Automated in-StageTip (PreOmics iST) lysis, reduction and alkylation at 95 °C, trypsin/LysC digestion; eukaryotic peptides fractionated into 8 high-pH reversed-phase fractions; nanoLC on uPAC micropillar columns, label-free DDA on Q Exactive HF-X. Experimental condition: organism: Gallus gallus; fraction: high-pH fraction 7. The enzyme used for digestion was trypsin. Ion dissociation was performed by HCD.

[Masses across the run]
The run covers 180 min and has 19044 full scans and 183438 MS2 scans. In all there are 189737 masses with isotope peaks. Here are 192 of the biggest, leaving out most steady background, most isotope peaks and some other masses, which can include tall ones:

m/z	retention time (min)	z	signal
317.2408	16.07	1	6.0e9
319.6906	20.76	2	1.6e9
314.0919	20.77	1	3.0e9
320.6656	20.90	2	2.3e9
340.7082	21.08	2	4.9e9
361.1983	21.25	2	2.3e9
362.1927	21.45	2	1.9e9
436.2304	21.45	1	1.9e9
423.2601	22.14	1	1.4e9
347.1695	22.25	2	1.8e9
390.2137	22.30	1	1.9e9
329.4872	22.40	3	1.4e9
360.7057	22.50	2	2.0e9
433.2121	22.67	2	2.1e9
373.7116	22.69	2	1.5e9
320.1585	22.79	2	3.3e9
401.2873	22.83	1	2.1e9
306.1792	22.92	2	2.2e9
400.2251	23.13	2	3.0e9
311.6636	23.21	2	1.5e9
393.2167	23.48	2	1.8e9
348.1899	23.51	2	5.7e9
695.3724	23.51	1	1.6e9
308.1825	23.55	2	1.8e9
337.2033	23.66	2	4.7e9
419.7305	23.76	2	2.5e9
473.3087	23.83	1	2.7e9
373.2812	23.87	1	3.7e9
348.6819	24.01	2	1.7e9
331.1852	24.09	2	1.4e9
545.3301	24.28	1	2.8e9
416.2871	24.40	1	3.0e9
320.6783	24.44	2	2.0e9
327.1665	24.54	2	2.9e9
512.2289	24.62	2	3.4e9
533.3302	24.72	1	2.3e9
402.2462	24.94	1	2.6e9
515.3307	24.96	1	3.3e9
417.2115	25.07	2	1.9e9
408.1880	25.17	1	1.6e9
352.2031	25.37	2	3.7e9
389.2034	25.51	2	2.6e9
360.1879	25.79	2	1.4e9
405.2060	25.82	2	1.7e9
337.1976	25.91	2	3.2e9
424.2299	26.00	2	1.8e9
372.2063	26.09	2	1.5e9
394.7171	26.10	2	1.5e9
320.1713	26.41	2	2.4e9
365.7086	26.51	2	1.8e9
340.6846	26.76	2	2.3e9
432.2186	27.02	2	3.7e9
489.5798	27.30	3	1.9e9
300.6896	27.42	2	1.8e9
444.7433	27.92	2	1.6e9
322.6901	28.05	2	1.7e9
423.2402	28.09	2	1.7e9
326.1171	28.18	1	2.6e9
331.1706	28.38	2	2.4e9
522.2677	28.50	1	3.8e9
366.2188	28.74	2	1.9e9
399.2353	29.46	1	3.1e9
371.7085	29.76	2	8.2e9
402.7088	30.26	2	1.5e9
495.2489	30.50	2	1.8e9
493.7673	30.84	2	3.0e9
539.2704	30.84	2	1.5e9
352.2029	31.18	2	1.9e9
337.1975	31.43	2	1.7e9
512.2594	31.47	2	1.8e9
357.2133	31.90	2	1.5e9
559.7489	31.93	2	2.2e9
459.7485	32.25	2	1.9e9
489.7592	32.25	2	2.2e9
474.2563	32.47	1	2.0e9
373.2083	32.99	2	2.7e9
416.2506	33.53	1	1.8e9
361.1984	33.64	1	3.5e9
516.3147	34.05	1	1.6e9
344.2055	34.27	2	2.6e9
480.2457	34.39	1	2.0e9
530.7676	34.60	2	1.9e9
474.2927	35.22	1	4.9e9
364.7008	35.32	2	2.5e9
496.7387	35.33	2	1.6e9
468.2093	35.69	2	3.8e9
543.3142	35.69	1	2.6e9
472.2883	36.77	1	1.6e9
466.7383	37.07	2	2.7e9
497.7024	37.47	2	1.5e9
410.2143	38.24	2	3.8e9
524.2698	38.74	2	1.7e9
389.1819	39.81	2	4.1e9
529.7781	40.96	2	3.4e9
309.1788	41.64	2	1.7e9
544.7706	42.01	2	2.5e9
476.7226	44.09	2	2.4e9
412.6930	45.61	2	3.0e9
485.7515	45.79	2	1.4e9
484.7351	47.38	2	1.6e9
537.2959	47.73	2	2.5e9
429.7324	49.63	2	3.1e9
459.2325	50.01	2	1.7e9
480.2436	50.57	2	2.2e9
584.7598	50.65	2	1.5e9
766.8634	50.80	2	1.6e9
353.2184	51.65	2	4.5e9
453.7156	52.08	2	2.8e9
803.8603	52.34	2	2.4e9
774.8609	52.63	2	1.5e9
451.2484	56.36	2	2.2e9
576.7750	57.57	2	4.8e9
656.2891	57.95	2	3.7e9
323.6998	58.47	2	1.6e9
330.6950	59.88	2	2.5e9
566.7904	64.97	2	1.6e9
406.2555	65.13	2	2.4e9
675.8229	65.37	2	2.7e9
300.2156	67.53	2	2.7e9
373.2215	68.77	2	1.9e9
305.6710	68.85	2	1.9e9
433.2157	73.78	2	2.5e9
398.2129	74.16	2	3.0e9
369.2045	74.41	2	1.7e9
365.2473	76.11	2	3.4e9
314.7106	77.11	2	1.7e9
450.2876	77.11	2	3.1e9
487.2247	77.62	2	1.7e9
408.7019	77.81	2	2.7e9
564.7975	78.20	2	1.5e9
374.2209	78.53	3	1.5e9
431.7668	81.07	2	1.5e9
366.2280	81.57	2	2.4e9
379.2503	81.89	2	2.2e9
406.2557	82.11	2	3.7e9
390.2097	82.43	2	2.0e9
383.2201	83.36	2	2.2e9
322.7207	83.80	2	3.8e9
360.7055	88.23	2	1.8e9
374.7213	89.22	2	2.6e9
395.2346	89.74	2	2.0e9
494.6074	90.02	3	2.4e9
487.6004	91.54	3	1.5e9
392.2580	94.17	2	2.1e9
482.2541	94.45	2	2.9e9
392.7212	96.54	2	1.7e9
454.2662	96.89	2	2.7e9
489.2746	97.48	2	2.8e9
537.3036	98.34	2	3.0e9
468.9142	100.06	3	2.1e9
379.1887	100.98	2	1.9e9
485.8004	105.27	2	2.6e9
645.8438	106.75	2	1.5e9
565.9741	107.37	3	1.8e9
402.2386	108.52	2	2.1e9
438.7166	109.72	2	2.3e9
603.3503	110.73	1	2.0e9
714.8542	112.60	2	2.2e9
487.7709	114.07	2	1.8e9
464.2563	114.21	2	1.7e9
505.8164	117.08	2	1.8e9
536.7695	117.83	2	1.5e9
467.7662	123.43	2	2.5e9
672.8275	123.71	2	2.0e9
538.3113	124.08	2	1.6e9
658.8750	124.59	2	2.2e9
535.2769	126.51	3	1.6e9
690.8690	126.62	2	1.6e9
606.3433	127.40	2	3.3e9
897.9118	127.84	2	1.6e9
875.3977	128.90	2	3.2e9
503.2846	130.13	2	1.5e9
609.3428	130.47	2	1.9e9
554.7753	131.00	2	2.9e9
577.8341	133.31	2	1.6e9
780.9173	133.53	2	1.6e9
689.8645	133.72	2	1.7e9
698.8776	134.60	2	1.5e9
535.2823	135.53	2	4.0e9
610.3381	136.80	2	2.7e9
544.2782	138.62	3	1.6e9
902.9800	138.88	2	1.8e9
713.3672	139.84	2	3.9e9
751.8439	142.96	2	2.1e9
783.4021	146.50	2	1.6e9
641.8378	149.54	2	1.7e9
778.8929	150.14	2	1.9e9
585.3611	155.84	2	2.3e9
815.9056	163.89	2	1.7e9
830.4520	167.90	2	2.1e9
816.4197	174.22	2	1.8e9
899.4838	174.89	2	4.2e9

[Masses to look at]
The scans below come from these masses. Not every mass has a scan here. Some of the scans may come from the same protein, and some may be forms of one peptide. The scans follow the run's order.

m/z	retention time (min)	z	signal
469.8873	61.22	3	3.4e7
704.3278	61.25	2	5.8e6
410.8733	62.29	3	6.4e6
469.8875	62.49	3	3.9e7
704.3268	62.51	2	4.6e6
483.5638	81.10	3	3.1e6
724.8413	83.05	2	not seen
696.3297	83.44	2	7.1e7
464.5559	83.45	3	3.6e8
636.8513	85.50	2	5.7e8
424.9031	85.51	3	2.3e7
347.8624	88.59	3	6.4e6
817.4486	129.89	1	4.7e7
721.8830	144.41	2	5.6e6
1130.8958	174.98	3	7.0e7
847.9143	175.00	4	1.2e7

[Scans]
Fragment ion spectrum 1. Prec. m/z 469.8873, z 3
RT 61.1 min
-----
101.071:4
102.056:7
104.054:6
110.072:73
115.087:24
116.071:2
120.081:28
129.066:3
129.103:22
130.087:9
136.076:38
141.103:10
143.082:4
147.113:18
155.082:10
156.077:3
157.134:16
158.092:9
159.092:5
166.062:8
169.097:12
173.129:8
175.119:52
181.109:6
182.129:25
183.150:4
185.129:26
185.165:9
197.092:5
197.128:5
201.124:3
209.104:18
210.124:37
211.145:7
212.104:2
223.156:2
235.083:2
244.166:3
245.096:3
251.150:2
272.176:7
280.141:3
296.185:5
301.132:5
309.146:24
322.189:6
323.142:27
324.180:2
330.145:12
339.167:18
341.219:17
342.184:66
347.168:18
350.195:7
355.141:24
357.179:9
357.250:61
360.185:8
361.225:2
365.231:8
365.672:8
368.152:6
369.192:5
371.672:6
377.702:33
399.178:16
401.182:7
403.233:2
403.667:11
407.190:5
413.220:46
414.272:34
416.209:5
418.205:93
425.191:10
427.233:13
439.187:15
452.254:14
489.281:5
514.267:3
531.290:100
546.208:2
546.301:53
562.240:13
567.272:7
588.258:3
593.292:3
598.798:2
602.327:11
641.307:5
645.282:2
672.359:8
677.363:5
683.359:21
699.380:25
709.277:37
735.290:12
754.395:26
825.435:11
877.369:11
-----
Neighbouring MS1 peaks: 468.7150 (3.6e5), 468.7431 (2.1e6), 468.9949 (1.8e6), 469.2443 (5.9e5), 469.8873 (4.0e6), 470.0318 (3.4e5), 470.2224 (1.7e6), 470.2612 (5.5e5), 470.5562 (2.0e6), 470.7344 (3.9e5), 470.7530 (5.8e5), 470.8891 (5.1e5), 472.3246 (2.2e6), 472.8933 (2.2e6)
Marked peaks:
175.119 → y1
347.168 → y3
418.205 → y4
531.290 → y5
602.327 → y6
699.380 → y7
350.195 → y7 2+
399.178 → b3
562.240 → b4
709.277 → b5
355.141 → b5 2+
403.667 → b6 2+
877.369 → b7
439.187 → b7 2+
158.092 → y1-NH3
330.145 → y3-NH3
401.182 → y4-NH3
514.267 → y5-NH3
645.282 → b5-CH4SO
357.179 → IAGD internal
104.054 → Imm-M
110.072 → Imm-H
120.081 → Imm-F
136.076 → Imm-Y
Match: FNHYM[Oxidation]PAIAGDR (99%)

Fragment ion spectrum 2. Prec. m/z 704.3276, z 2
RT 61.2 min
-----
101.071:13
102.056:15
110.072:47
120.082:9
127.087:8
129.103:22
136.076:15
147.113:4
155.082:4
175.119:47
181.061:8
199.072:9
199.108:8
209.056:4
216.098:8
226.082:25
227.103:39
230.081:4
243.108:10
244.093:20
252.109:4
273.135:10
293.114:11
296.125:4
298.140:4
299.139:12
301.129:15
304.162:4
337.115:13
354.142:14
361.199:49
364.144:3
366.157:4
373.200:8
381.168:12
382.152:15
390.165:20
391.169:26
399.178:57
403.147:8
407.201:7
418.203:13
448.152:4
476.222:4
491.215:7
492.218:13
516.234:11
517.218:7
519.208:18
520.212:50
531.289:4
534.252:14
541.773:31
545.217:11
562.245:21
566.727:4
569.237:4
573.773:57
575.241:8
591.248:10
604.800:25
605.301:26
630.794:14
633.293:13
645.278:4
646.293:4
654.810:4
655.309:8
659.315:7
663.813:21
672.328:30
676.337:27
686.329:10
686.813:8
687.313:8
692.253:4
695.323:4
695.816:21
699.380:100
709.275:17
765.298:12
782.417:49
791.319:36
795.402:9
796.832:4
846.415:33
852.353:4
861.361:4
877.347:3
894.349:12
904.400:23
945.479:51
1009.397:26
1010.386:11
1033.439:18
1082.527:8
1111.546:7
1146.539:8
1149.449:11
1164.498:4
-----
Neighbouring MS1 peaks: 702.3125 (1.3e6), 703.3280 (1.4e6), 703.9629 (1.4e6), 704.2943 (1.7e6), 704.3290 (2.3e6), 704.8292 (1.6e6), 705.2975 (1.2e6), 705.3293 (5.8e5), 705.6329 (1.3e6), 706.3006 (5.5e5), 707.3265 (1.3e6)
The same neutral mass as scan 1, at another charge and at about the same time. Shared peaks include scan 1's b3, b4, b5, y1, y4, y5 and y7.
Marked peaks:
175.119 → y1
418.203 → y4
531.289 → y5
699.380 → y7
846.415 → y8
1146.539 → y10
573.773 → y10 2+
630.794 → y11 2+
399.178 → b3
562.245 → b4
709.275 → b5
782.417 → y8-CH4SO
945.479 → y9-CH4SO
541.773 → y10-CH4SO 2+
381.168 → b3-H2O
382.152 → b3-NH3
545.217 → b4-NH3
645.278 → b5-CH4SO
692.253 → b5-NH3
672.328 → p-CH4SO 2+
695.323 → p-H2O 2+
695.816 → p-NH3 2+
244.093 → AGD internal
110.072 → Imm-H
120.082 → Imm-F
136.076 → Imm-Y
Match: FNHYM[Oxidation]PAIAGDR (99%)

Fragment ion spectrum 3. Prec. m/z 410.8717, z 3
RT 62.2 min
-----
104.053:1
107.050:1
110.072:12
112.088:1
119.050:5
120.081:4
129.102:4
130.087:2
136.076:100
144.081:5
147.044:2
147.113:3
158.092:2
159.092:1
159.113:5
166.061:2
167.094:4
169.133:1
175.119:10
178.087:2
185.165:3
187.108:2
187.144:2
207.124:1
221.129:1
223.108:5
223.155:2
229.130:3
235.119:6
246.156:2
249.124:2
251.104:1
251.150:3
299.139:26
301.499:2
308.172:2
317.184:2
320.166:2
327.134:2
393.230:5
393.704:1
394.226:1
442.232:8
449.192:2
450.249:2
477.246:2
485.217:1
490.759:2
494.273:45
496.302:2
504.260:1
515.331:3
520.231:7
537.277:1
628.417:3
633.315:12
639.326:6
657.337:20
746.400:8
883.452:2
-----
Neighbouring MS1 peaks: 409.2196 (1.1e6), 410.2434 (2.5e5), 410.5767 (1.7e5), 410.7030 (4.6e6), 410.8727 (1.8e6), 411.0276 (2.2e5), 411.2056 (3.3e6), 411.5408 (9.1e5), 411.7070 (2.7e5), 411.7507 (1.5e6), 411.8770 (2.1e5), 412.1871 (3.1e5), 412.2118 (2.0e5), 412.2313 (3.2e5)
Marked peaks:
175.119 → y1
449.192 → y3
520.231 → y4
633.315 → y5
746.400 → y6
883.452 → y7
442.232 → y7 2+
490.759 → y8 2+
251.104 → b2
485.217 → b4
158.092 → y1-NH3
223.108 → a2
207.124 → PH-CO internal
223.155 → HL-CO internal
235.119 → PH internal
251.150 → HL internal
110.072 → Imm-H
112.088 → Imm-R-NH3
136.076 → Imm-Y
Match: YSPHLLANC[Carbamidomethyl]R (99%)

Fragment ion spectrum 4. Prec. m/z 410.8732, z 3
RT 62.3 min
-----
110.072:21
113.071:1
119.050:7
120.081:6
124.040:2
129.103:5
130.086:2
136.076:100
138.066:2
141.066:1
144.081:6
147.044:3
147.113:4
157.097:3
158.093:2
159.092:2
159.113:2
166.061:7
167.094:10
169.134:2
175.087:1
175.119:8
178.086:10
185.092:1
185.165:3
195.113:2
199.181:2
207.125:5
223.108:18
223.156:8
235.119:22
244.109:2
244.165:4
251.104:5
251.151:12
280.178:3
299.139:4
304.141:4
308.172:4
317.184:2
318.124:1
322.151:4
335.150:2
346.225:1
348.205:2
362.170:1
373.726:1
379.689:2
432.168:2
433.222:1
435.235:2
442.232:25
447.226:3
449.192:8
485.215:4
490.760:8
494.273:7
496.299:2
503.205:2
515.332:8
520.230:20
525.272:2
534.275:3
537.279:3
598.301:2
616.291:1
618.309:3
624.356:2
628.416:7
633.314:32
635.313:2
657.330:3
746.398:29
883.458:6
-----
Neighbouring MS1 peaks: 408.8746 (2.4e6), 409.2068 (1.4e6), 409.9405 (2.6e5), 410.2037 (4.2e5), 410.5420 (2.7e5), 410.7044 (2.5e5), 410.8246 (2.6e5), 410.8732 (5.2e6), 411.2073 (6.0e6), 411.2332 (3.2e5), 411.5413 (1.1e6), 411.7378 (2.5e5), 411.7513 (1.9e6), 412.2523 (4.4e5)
The same precursor as scan 3 and at about the same time. The peaks in common include scan 3's y1, y3, y4, y5, y6, y7, y7 2+ and y8 2+.
Marked peaks:
175.119 → y1
335.150 → y2
449.192 → y3
520.230 → y4
633.314 → y5
746.398 → y6
883.458 → y7
442.232 → y7 2+
490.760 → y8 2+
534.275 → y9 2+
251.104 → b2
485.215 → b4
598.301 → b5
158.093 → y1-NH3
318.124 → y2-NH3
432.168 → y3-NH3
503.205 → y4-NH3
616.291 → y5-NH3
525.272 → y9-H2O 2+
223.108 → a2
157.097 → SP-CO internal
185.092 → SP internal
207.125 → PH-CO internal
223.156 → HL-CO internal
235.119 → PH internal
251.151 → HL internal
304.141 → SPH-H2O internal
322.151 → SPH internal
348.205 → PHL internal
435.235 → SPHL internal
110.072 → Imm-H
136.076 → Imm-Y
Match: YSPHLLANC[Carbamidomethyl]R (99%)

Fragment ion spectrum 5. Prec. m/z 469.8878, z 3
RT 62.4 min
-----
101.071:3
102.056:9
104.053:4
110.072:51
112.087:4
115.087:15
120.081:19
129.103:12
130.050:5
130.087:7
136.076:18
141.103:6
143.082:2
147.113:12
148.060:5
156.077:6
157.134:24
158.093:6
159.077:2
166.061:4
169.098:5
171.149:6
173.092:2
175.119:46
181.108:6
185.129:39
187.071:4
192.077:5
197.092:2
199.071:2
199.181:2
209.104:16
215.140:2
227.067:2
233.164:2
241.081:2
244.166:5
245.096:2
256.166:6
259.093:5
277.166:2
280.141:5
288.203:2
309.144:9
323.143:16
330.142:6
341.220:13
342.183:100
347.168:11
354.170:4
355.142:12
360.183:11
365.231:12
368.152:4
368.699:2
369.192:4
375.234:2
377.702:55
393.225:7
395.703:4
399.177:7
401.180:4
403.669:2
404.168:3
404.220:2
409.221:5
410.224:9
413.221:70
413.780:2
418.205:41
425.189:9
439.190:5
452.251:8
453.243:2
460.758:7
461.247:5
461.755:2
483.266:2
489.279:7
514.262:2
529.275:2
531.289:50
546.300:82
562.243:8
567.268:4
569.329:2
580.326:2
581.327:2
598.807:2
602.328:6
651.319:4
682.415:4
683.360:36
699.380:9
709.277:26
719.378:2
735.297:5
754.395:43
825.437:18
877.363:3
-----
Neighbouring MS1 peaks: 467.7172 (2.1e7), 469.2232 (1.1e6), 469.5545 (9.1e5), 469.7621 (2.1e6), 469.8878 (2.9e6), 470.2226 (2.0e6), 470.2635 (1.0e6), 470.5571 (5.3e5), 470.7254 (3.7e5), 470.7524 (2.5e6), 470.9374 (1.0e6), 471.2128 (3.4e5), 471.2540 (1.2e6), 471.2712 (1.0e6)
Same neutral mass as scan 2, at another charge. The peaks in common include scan 2's b3, b4, b5, y1, y4, y5 and y7.
Marked peaks:
175.119 → y1
347.168 → y3
418.205 → y4
531.289 → y5
602.328 → y6
699.380 → y7
399.177 → b3
562.243 → b4
709.277 → b5
355.142 → b5 2+
403.669 → b6 2+
877.363 → b7
439.190 → b7 2+
158.093 → y1-NH3
330.142 → y3-NH3
401.180 → y4-NH3
514.262 → y5-NH3
245.096 → b2-NH3
256.166 → AIA internal
104.053 → Imm-M
110.072 → Imm-H
112.087 → Imm-R-NH3
120.081 → Imm-F
136.076 → Imm-Y
Match: FNHYM[Oxidation]PAIAGDR (99%)

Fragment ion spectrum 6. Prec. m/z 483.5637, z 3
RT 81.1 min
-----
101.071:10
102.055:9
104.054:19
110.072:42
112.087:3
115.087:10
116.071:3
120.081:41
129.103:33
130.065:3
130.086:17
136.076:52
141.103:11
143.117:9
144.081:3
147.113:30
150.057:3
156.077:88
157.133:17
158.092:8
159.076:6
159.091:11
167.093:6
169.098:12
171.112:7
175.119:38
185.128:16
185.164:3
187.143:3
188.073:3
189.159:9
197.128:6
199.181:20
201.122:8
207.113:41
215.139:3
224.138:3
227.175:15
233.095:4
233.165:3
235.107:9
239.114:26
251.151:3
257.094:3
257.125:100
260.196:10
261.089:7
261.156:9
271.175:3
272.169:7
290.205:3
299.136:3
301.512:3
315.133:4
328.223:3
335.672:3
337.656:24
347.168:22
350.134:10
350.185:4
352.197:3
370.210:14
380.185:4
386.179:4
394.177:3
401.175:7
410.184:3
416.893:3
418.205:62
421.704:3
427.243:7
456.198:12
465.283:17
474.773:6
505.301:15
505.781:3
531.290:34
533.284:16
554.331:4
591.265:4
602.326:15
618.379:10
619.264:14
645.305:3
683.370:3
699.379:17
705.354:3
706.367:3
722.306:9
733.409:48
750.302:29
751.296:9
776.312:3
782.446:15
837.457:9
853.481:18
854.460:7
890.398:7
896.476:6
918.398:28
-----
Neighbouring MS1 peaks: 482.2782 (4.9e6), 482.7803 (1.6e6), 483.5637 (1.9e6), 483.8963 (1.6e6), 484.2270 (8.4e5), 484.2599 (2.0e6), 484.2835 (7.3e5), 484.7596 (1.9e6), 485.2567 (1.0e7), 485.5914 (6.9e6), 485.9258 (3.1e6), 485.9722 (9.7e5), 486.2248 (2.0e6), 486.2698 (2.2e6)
Against scan 5, the neutral mass is about 41.03 Da heavier. Recurring here: that scan's y1, y3, y4, y5, y6 and y7. Moved by the same mass: scan 5's b5 to 750.302, b7 to 918.398.
Marked peaks:
175.119 → y1
347.168 → y3
418.205 → y4
531.290 → y5
602.326 → y6
699.379 → y7
456.198 → b3
619.264 → b4
750.302 → b5
918.398 → b7
158.092 → y1-NH3
401.175 → y4-NH3
591.265 → a4
722.306 → a5
890.398 → a7
104.054 → Imm-M
110.072 → Imm-H
112.087 → Imm-R-NH3
120.081 → Imm-F
136.076 → Imm-Y
Match: FNH[Carbamidomethyl]YMPAIAGDR (55%); else [Carbamidomethyl]-FNHYMPAIAGDR (20%); else another sequence or form (25%)

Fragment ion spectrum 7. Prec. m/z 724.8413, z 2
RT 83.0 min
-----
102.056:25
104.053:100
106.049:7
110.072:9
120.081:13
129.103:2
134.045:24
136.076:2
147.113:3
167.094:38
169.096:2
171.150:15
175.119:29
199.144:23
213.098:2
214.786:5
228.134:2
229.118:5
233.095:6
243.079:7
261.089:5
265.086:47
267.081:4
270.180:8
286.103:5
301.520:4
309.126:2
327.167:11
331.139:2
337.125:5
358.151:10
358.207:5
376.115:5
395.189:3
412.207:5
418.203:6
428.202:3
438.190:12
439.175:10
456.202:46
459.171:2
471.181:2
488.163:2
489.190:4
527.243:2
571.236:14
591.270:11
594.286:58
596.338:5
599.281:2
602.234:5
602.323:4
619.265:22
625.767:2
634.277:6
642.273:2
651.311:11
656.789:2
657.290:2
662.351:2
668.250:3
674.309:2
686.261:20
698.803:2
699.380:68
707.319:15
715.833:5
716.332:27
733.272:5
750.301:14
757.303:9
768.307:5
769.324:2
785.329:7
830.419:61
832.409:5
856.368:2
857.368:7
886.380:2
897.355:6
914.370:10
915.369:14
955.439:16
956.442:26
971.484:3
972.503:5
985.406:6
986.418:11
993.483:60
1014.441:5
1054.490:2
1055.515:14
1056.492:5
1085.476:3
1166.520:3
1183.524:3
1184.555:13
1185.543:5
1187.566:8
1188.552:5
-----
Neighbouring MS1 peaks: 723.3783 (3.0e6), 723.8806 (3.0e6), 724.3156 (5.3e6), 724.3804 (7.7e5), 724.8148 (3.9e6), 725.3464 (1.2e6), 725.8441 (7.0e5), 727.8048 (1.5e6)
Against scan 5, the neutral mass is about 41.03 Da heavier. Recurring here: that scan's y1, y4, y6 and y7. Shifted by that mass: scan 5's b5 to 750.301.
Marked peaks:
175.119 → y1
418.203 → y4
602.323 → y6
699.380 → y7
830.419 → y8
993.483 → y9
1187.566 → y10
594.286 → y10 2+
651.311 → y11 2+
456.202 → b3
619.265 → b4
750.301 → b5
438.190 → b3-H2O
439.175 → b3-NH3
602.234 → b4-NH3
733.272 → b5-NH3
1014.441 → b8-NH3
1085.476 → b9-NH3
428.202 → a3
591.270 → a4
715.833 → p-H2O 2+
716.332 → p-NH3 2+
169.096 → PA internal
358.151 → H[Carbamidomethyl]Y internal
489.190 → H[Carbamidomethyl]YM internal
104.053 → Imm-M
110.072 → Imm-H
120.081 → Imm-F
136.076 → Imm-Y
Match: FNH[Carbamidomethyl]YMPAIAGDR (90%)

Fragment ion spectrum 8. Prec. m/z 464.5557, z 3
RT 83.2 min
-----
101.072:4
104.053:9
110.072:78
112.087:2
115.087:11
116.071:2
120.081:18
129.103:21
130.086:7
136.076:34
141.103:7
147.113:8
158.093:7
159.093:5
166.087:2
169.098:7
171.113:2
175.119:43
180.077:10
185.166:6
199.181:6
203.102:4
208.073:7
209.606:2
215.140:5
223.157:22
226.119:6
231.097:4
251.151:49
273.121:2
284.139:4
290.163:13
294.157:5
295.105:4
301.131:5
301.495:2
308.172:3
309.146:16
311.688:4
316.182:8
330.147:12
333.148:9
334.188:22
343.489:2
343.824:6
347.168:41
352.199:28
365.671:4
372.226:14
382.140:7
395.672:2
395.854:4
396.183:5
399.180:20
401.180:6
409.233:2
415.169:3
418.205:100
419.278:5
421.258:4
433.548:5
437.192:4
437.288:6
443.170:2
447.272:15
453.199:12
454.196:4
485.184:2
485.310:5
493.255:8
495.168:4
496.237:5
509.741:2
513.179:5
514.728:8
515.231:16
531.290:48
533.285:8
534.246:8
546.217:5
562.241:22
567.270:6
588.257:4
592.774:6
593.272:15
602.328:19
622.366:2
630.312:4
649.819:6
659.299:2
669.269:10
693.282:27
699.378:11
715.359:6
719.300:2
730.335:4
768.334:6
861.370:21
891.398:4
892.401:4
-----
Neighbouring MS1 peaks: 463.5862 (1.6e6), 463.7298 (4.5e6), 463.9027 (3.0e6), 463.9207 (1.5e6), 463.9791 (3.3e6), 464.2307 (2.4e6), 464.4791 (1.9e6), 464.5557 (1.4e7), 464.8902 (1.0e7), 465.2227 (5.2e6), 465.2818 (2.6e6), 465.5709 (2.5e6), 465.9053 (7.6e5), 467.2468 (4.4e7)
Compared with scan 7, the neutral mass is about 57.02 Da lighter. The peaks in common include that scan's y1, y4, y6 and y7. Shifted by that mass: that scan's b3 to 399.180, b4 to 562.241, b5 to 693.282.
Marked peaks:
175.119 → y1
347.168 → y3
418.205 → y4
209.606 → y4 2+
531.290 → y5
602.328 → y6
699.378 → y7
399.180 → b3
562.241 → b4
693.282 → b5
395.672 → b6 2+
861.370 → b7
158.093 → y1-NH3
273.121 → y2-NH3
401.180 → y4-NH3
534.246 → a4
141.103 → PA-CO internal
169.098 → PA internal
301.131 → HY internal
546.217 → NHYM internal
104.053 → Imm-M
110.072 → Imm-H
112.087 → Imm-R-NH3
120.081 → Imm-F
136.076 → Imm-Y
Match: FNHYMPAIAGDR (99%)

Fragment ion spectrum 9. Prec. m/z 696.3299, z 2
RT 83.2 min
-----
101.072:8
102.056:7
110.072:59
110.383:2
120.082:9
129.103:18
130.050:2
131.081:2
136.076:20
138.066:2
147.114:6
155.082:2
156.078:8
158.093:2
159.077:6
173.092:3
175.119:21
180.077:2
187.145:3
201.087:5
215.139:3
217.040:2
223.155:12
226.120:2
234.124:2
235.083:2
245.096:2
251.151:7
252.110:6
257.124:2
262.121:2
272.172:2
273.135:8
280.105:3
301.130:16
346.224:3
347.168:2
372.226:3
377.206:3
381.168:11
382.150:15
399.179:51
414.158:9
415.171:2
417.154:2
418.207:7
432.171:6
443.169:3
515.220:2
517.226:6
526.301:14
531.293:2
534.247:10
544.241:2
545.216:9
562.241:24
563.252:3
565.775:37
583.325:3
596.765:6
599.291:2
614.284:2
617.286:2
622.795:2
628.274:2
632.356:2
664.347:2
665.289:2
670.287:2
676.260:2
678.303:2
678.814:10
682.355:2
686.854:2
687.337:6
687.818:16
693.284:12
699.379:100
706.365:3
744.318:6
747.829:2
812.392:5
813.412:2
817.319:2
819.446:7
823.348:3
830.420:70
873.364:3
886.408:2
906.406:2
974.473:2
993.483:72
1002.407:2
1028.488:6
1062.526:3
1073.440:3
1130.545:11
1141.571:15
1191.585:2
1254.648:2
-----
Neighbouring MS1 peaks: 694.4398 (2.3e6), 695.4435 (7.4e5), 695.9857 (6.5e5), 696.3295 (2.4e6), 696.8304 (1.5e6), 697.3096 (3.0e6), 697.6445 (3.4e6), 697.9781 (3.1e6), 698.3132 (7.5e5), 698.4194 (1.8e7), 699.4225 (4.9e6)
Same neutral mass as scan 8, in a different charge state and at about the same time. The peaks in common include scan 8's b3, b4, b5, y1, y3, y4, y5 and y7.
Marked peaks:
175.119 → y1
347.168 → y3
418.207 → y4
531.293 → y5
699.379 → y7
830.420 → y8
993.483 → y9
1130.545 → y10
565.775 → y10 2+
622.795 → y11 2+
262.121 → b2
399.179 → b3
562.241 → b4
693.284 → b5
158.093 → y1-NH3
682.355 → y7-NH3
614.284 → y11-NH3 2+
245.096 → b2-NH3
381.168 → b3-H2O
382.150 → b3-NH3
545.216 → b4-NH3
676.260 → b5-NH3
234.124 → a2
534.247 → a4
665.289 → a5
687.818 → p-NH3 2+
252.110 → NH internal
273.135 → HY-CO internal
301.130 → HY internal
415.171 → NHY internal
432.171 → HYM internal
110.072 → Imm-H
120.082 → Imm-F
136.076 → Imm-Y
Match: FNHYMPAIAGDR (99%)

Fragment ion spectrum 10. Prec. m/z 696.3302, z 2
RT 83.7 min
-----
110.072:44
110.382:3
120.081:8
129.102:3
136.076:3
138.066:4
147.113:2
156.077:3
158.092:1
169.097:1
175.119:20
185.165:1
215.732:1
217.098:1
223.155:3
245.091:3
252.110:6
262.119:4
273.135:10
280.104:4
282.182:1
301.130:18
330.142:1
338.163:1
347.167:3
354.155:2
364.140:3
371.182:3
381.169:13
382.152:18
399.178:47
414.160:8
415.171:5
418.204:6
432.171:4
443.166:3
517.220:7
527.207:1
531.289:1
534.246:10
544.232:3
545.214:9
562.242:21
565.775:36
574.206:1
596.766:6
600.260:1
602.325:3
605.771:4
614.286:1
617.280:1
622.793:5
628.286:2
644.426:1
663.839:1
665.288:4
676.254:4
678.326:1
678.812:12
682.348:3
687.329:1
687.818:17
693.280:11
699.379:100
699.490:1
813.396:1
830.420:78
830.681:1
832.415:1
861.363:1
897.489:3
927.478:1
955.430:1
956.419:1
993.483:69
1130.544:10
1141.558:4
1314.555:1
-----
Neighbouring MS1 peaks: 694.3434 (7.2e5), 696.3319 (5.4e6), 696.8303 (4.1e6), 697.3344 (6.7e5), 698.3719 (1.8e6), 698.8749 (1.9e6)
The same neutral mass as scan 8, at another charge. Recurring here: that scan's b4, b5, y1, y3, y4, y5, y6 and y7.
Marked peaks:
175.119 → y1
347.167 → y3
418.204 → y4
531.289 → y5
602.325 → y6
699.379 → y7
830.420 → y8
993.483 → y9
1130.544 → y10
565.775 → y10 2+
622.793 → y11 2+
262.119 → b2
399.178 → b3
562.242 → b4
693.280 → b5
158.092 → y1-NH3
330.142 → y3-NH3
682.348 → y7-NH3
813.396 → y8-NH3
614.286 → y11-NH3 2+
245.091 → b2-NH3
381.169 → b3-H2O
382.152 → b3-NH3
544.232 → b4-H2O
545.214 → b4-NH3
676.254 → b5-NH3
371.182 → a3
534.246 → a4
665.288 → a5
687.329 → p-H2O 2+
687.818 → p-NH3 2+
169.097 → PA internal
252.110 → NH internal
273.135 → HY-CO internal
282.182 → PAI internal
301.130 → HY internal
415.171 → NHY internal
432.171 → HYM internal
110.072 → Imm-H
120.081 → Imm-F
136.076 → Imm-Y
Match: FNHYMPAIAGDR (99%)

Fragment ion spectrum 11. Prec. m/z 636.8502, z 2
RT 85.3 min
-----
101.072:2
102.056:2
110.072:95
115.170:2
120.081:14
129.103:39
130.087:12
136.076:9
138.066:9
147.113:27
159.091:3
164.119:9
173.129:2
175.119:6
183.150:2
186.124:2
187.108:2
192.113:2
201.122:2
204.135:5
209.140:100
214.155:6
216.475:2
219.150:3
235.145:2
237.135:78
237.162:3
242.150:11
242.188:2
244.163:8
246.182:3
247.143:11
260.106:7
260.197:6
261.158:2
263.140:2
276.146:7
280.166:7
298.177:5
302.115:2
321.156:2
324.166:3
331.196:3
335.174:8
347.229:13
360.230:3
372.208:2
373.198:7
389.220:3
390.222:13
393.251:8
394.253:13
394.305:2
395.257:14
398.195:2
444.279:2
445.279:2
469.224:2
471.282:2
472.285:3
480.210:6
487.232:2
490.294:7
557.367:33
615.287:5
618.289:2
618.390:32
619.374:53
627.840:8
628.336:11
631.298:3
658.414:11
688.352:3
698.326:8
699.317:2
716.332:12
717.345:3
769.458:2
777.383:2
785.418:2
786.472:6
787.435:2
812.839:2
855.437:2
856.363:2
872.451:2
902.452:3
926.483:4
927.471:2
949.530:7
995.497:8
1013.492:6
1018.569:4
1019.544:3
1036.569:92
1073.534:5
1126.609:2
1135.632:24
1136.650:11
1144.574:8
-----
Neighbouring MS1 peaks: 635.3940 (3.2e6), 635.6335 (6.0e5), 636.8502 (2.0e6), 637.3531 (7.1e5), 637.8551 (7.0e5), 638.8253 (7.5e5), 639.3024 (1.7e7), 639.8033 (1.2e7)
Marked peaks:
147.113 → y1
260.197 → y2
347.229 → y3
557.367 → y5
658.414 → y6
786.472 → y7
949.530 → y8
1036.569 → y9
1135.632 → y10
237.135 → b2
324.166 → b3
487.232 → b4
615.287 → b5
716.332 → b6
926.483 → b8
1013.492 → b9
129.103 → y1-H2O
130.087 → y1-NH3
242.188 → y2-H2O
769.458 → y7-NH3
1018.569 → y9-H2O
1019.544 → y9-NH3
469.224 → b4-H2O
698.326 → b6-H2O
699.317 → b6-NH3
398.195 → b7-H2O 2+
995.497 → b9-H2O
209.140 → a2
627.840 → p-H2O 2+
628.336 → p-NH3 2+
173.129 → LS-CO internal
187.108 → VS internal
201.122 → LS internal
280.166 → PLS-H2O internal
298.177 → PLS internal
480.210 → SYQT internal
101.072 → Imm-Q
110.072 → Imm-H
136.076 → Imm-Y
Match: HVSYQTPLSLK (99%)

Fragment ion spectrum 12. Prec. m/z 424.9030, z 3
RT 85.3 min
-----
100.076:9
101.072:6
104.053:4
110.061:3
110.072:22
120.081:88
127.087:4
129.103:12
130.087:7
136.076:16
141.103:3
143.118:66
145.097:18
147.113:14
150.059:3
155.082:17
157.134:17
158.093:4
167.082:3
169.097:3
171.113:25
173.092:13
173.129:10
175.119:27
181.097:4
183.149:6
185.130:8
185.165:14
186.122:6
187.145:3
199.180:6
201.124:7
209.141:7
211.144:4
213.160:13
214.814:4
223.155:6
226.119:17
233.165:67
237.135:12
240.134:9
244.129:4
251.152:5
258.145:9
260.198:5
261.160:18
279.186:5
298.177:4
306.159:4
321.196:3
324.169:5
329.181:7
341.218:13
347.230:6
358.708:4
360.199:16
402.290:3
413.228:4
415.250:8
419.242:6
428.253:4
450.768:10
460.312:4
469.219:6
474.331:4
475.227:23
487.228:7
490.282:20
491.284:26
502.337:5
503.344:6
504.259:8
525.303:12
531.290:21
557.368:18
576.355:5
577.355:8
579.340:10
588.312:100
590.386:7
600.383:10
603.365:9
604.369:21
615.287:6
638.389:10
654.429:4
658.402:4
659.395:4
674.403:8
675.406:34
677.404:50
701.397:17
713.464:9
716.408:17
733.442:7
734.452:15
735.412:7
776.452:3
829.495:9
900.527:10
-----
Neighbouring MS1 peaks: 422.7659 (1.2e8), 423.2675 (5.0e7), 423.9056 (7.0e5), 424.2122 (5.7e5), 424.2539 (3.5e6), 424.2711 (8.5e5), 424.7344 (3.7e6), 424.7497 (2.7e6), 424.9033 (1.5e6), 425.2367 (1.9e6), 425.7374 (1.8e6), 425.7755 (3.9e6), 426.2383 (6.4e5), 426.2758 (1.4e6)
The same neutral mass as scan 11, at another charge and at about the same time. The peaks in common include scan 11's b2, b3, b4, b5, y1, y2, y3 and y5.
Marked peaks:
147.113 → y1
260.198 → y2
347.230 → y3
460.312 → y4
557.368 → y5
279.186 → y5 2+
237.135 → b2
324.169 → b3
487.228 → b4
615.287 → b5
129.103 → y1-H2O
130.087 → y1-NH3
321.196 → y6-NH3 2+
306.159 → b3-H2O
469.219 → b4-H2O
209.141 → a2
101.072 → Imm-Q
110.072 → Imm-H
136.076 → Imm-Y
Match: HVSYQTPLSLK (90%)

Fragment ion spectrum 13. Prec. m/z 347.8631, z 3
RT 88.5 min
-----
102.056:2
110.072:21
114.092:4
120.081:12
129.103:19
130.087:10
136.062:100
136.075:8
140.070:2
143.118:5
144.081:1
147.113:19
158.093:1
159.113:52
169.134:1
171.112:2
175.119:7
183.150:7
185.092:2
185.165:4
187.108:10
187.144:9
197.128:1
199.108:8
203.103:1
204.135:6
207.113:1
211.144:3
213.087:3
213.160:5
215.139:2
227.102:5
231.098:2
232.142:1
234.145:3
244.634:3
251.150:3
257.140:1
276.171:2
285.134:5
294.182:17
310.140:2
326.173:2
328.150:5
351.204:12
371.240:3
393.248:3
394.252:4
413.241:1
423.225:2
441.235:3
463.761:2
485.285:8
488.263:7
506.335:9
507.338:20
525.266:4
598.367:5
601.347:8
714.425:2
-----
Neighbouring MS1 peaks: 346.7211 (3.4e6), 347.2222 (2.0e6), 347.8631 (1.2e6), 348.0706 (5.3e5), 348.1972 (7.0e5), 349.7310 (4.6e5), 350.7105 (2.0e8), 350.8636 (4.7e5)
Marked peaks:
147.113 → y1
204.135 → y2
351.204 → y3
488.263 → y4
244.634 → y4 2+
601.347 → y5
714.425 → y6
227.102 → b2
328.150 → b3
441.235 → b4
129.103 → y1-H2O
130.087 → y1-NH3
187.108 → y2-NH3
463.761 → y8-H2O 2+
310.140 → b3-H2O
423.225 → b4-H2O
199.108 → a2
413.241 → a4
102.056 → Imm-E
110.072 → Imm-H
120.081 → Imm-F
Match: PETILHFGK (99%)

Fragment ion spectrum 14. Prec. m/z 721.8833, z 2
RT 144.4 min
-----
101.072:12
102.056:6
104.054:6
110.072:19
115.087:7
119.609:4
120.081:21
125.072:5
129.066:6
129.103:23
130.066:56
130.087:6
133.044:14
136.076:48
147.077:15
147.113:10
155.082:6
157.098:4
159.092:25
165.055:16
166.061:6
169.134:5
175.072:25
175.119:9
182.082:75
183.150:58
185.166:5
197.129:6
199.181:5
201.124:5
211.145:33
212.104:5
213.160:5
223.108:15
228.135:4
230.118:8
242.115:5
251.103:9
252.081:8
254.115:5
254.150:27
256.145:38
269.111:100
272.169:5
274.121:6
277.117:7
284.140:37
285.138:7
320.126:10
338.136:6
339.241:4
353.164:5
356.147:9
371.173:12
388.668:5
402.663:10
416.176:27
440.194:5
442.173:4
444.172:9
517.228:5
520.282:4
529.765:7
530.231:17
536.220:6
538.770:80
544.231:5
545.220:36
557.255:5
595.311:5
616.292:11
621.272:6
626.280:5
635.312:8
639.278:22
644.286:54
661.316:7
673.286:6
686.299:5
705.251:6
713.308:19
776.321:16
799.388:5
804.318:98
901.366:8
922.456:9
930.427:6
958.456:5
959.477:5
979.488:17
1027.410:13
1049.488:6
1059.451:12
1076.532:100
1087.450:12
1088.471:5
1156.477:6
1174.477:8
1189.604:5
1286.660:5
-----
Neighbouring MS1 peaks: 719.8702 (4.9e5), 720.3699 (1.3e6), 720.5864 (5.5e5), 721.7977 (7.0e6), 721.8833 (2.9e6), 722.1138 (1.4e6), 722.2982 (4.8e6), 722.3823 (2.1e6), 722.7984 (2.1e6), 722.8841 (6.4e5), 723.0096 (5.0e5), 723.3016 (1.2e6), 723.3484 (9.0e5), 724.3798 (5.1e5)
Marked peaks:
147.113 → y1
520.282 → y4
635.312 → y5
922.456 → y8
979.488 → y9
1076.532 → y10
538.770 → y10 2+
1189.604 → y11
595.311 → y11 2+
1286.660 → y12
157.098 → b2
254.150 → b3
130.087 → y1-NH3
529.765 → y10-H2O 2+
129.103 → a2
102.056 → Imm-E
104.054 → Imm-M
Match: GVPLPGSTVDELMK (99%)

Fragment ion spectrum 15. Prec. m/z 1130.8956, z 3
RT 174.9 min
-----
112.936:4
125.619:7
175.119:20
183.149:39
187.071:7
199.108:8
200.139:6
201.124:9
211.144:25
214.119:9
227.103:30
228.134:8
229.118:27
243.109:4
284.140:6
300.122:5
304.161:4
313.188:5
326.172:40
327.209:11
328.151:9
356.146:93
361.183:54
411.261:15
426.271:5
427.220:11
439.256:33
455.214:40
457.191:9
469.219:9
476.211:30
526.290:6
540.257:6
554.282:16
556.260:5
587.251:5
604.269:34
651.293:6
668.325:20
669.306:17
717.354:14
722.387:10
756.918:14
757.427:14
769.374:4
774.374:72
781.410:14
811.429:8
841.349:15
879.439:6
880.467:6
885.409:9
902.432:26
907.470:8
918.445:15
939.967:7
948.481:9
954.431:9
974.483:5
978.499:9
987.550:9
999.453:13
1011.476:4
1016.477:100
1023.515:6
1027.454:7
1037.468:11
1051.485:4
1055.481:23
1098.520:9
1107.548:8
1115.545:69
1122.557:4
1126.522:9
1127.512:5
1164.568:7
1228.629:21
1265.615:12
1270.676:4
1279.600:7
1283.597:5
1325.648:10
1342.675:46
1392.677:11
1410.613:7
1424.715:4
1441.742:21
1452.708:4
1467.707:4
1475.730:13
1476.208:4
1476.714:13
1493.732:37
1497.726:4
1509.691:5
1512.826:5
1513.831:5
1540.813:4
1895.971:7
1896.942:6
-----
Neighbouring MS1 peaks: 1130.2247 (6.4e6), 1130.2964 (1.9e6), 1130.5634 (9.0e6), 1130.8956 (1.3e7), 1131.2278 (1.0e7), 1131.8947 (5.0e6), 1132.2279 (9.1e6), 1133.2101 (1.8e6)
Marked peaks:
175.119 → y1
304.161 → y2
361.183 → y3
476.211 → y4
604.269 → y5
717.354 → y6
774.374 → y7
902.432 → y8
1016.477 → y9
1115.545 → y10
1228.629 → y11
1342.675 → y12
1441.742 → y13
1540.813 → y14
948.481 → y17 2+
229.118 → b2
326.172 → b3
439.256 → b4
722.387 → b6
907.470 → b8
978.499 → b9
1107.548 → b10
1164.568 → b11
1279.600 → b12
1392.677 → b13
1493.732 → b14
885.409 → y8-NH3
999.453 → y9-NH3
1098.520 → y10-NH3
1325.648 → y12-NH3
1424.715 → y13-NH3
939.967 → y17-NH3 2+
1476.714 → b14-NH3
201.124 → a2
411.261 → a4
183.149 → PI-CO internal
187.071 → EG internal
199.108 → TP internal
200.139 → NL-CO internal
211.144 → PI internal
214.119 → VN internal
227.103 → EP internal
228.134 → NL internal
243.109 → NQ internal
284.140 → PW internal
313.188 → VVN internal
328.151 → TPE internal
356.146 → PEE internal
426.271 → VVNL internal
427.220 → DLTP internal
455.214 → PEEV internal
457.191 → TPEE internal
469.219 → PWGQ internal
540.257 → PWGQA internal
554.282 → PEEVV internal
668.325 → PEEVVN internal
Match: VEPIPWGQAEGDLTPEEVVNLVNQGLQDGER with an M+2 precursor (99%)

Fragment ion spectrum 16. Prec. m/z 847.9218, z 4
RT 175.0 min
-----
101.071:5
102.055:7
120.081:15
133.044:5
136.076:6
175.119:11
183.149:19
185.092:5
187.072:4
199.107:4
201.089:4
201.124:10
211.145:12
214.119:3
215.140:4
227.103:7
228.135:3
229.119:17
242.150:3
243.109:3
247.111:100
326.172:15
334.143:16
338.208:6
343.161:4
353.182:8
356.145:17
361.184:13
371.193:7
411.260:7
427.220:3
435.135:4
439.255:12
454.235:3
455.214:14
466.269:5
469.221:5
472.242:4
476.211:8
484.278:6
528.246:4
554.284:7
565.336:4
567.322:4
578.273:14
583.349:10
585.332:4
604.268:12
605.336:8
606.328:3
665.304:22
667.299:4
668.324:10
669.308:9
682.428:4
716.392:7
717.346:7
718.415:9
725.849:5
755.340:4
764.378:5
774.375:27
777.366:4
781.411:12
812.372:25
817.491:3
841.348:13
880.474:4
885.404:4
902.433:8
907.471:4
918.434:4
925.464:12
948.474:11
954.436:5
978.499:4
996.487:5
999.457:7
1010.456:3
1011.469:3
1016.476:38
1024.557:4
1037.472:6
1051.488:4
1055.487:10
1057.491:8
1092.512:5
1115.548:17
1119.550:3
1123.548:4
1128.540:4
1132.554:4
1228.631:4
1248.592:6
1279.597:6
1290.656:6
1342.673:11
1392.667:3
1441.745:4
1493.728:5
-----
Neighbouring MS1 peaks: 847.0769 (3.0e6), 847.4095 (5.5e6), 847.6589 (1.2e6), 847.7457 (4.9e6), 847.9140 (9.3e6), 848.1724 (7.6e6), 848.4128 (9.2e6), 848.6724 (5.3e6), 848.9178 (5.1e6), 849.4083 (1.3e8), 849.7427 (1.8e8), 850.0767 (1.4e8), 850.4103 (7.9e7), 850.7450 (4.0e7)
Marked peaks:
175.119 → y1
361.184 → y3
476.211 → y4
604.268 → y5
717.346 → y6
774.375 → y7
902.433 → y8
1016.476 → y9
1115.548 → y10
1228.631 → y11
1342.673 → y12
1441.745 → y13
948.474 → y17 2+
229.119 → b2
326.172 → b3
439.255 → b4
907.471 → b8
978.499 → b9
1279.597 → b12
1493.728 → b14
885.404 → y8-NH3
999.457 → y9-NH3
1132.554 → y21-H2O 2+
201.124 → a2
411.260 → a4
356.145 → PEE internal
427.220 → DLTP internal
455.214 → PEEV internal
469.221 → PWGQ internal
554.284 → PEEVV internal
668.324 → PEEVVN internal
101.071 → Imm-Q
102.055 → Imm-E
Match: VEPIPWGQAEGDLTPEEVVNLVNQGLQDGER (99%)

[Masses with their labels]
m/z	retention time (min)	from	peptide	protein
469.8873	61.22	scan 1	FNHYM[Oxidation]PAIAGDR	ADA
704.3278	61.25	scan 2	FNHYM[Oxidation]PAIAGDR	ADA
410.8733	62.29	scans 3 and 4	YSPHLLANC[Carbamidomethyl]R	ADA
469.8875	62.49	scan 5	FNHYM[Oxidation]PAIAGDR	ADA
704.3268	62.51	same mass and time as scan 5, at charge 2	FNHYM[Oxidation]PAIAGDR	ADA
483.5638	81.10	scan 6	FNH[Carbamidomethyl]YMPAIAGDR (uncertain)	ADA, if the peptide is right
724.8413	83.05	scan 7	FNH[Carbamidomethyl]YMPAIAGDR	ADA
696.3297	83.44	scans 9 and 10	FNHYMPAIAGDR	ADA
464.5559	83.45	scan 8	FNHYMPAIAGDR	ADA
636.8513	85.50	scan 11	HVSYQTPLSLK	ADA
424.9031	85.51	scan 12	HVSYQTPLSLK	ADA
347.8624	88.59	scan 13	PETILHFGK	ADA
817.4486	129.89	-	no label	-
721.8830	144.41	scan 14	GVPLPGSTVDELMK	ADA
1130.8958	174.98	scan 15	VEPIPWGQAEGDLTPEEVVNLVNQGLQDGER with an M+2 precursor	ADA
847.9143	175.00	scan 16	VEPIPWGQAEGDLTPEEVVNLVNQGLQDGER	ADA

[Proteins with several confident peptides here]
- Scans 1, 2, 3, 4, 5, 7, 8, 9, 10, 11, 12, 13, 14, 15 and 16: 6 peptides of Adenosine deaminase (ADA, Q5ZKP6). These scans cover residues 25-33, 36-60, 66-77 and 103-143 of its 357 residues. Scan 6 may belong here too.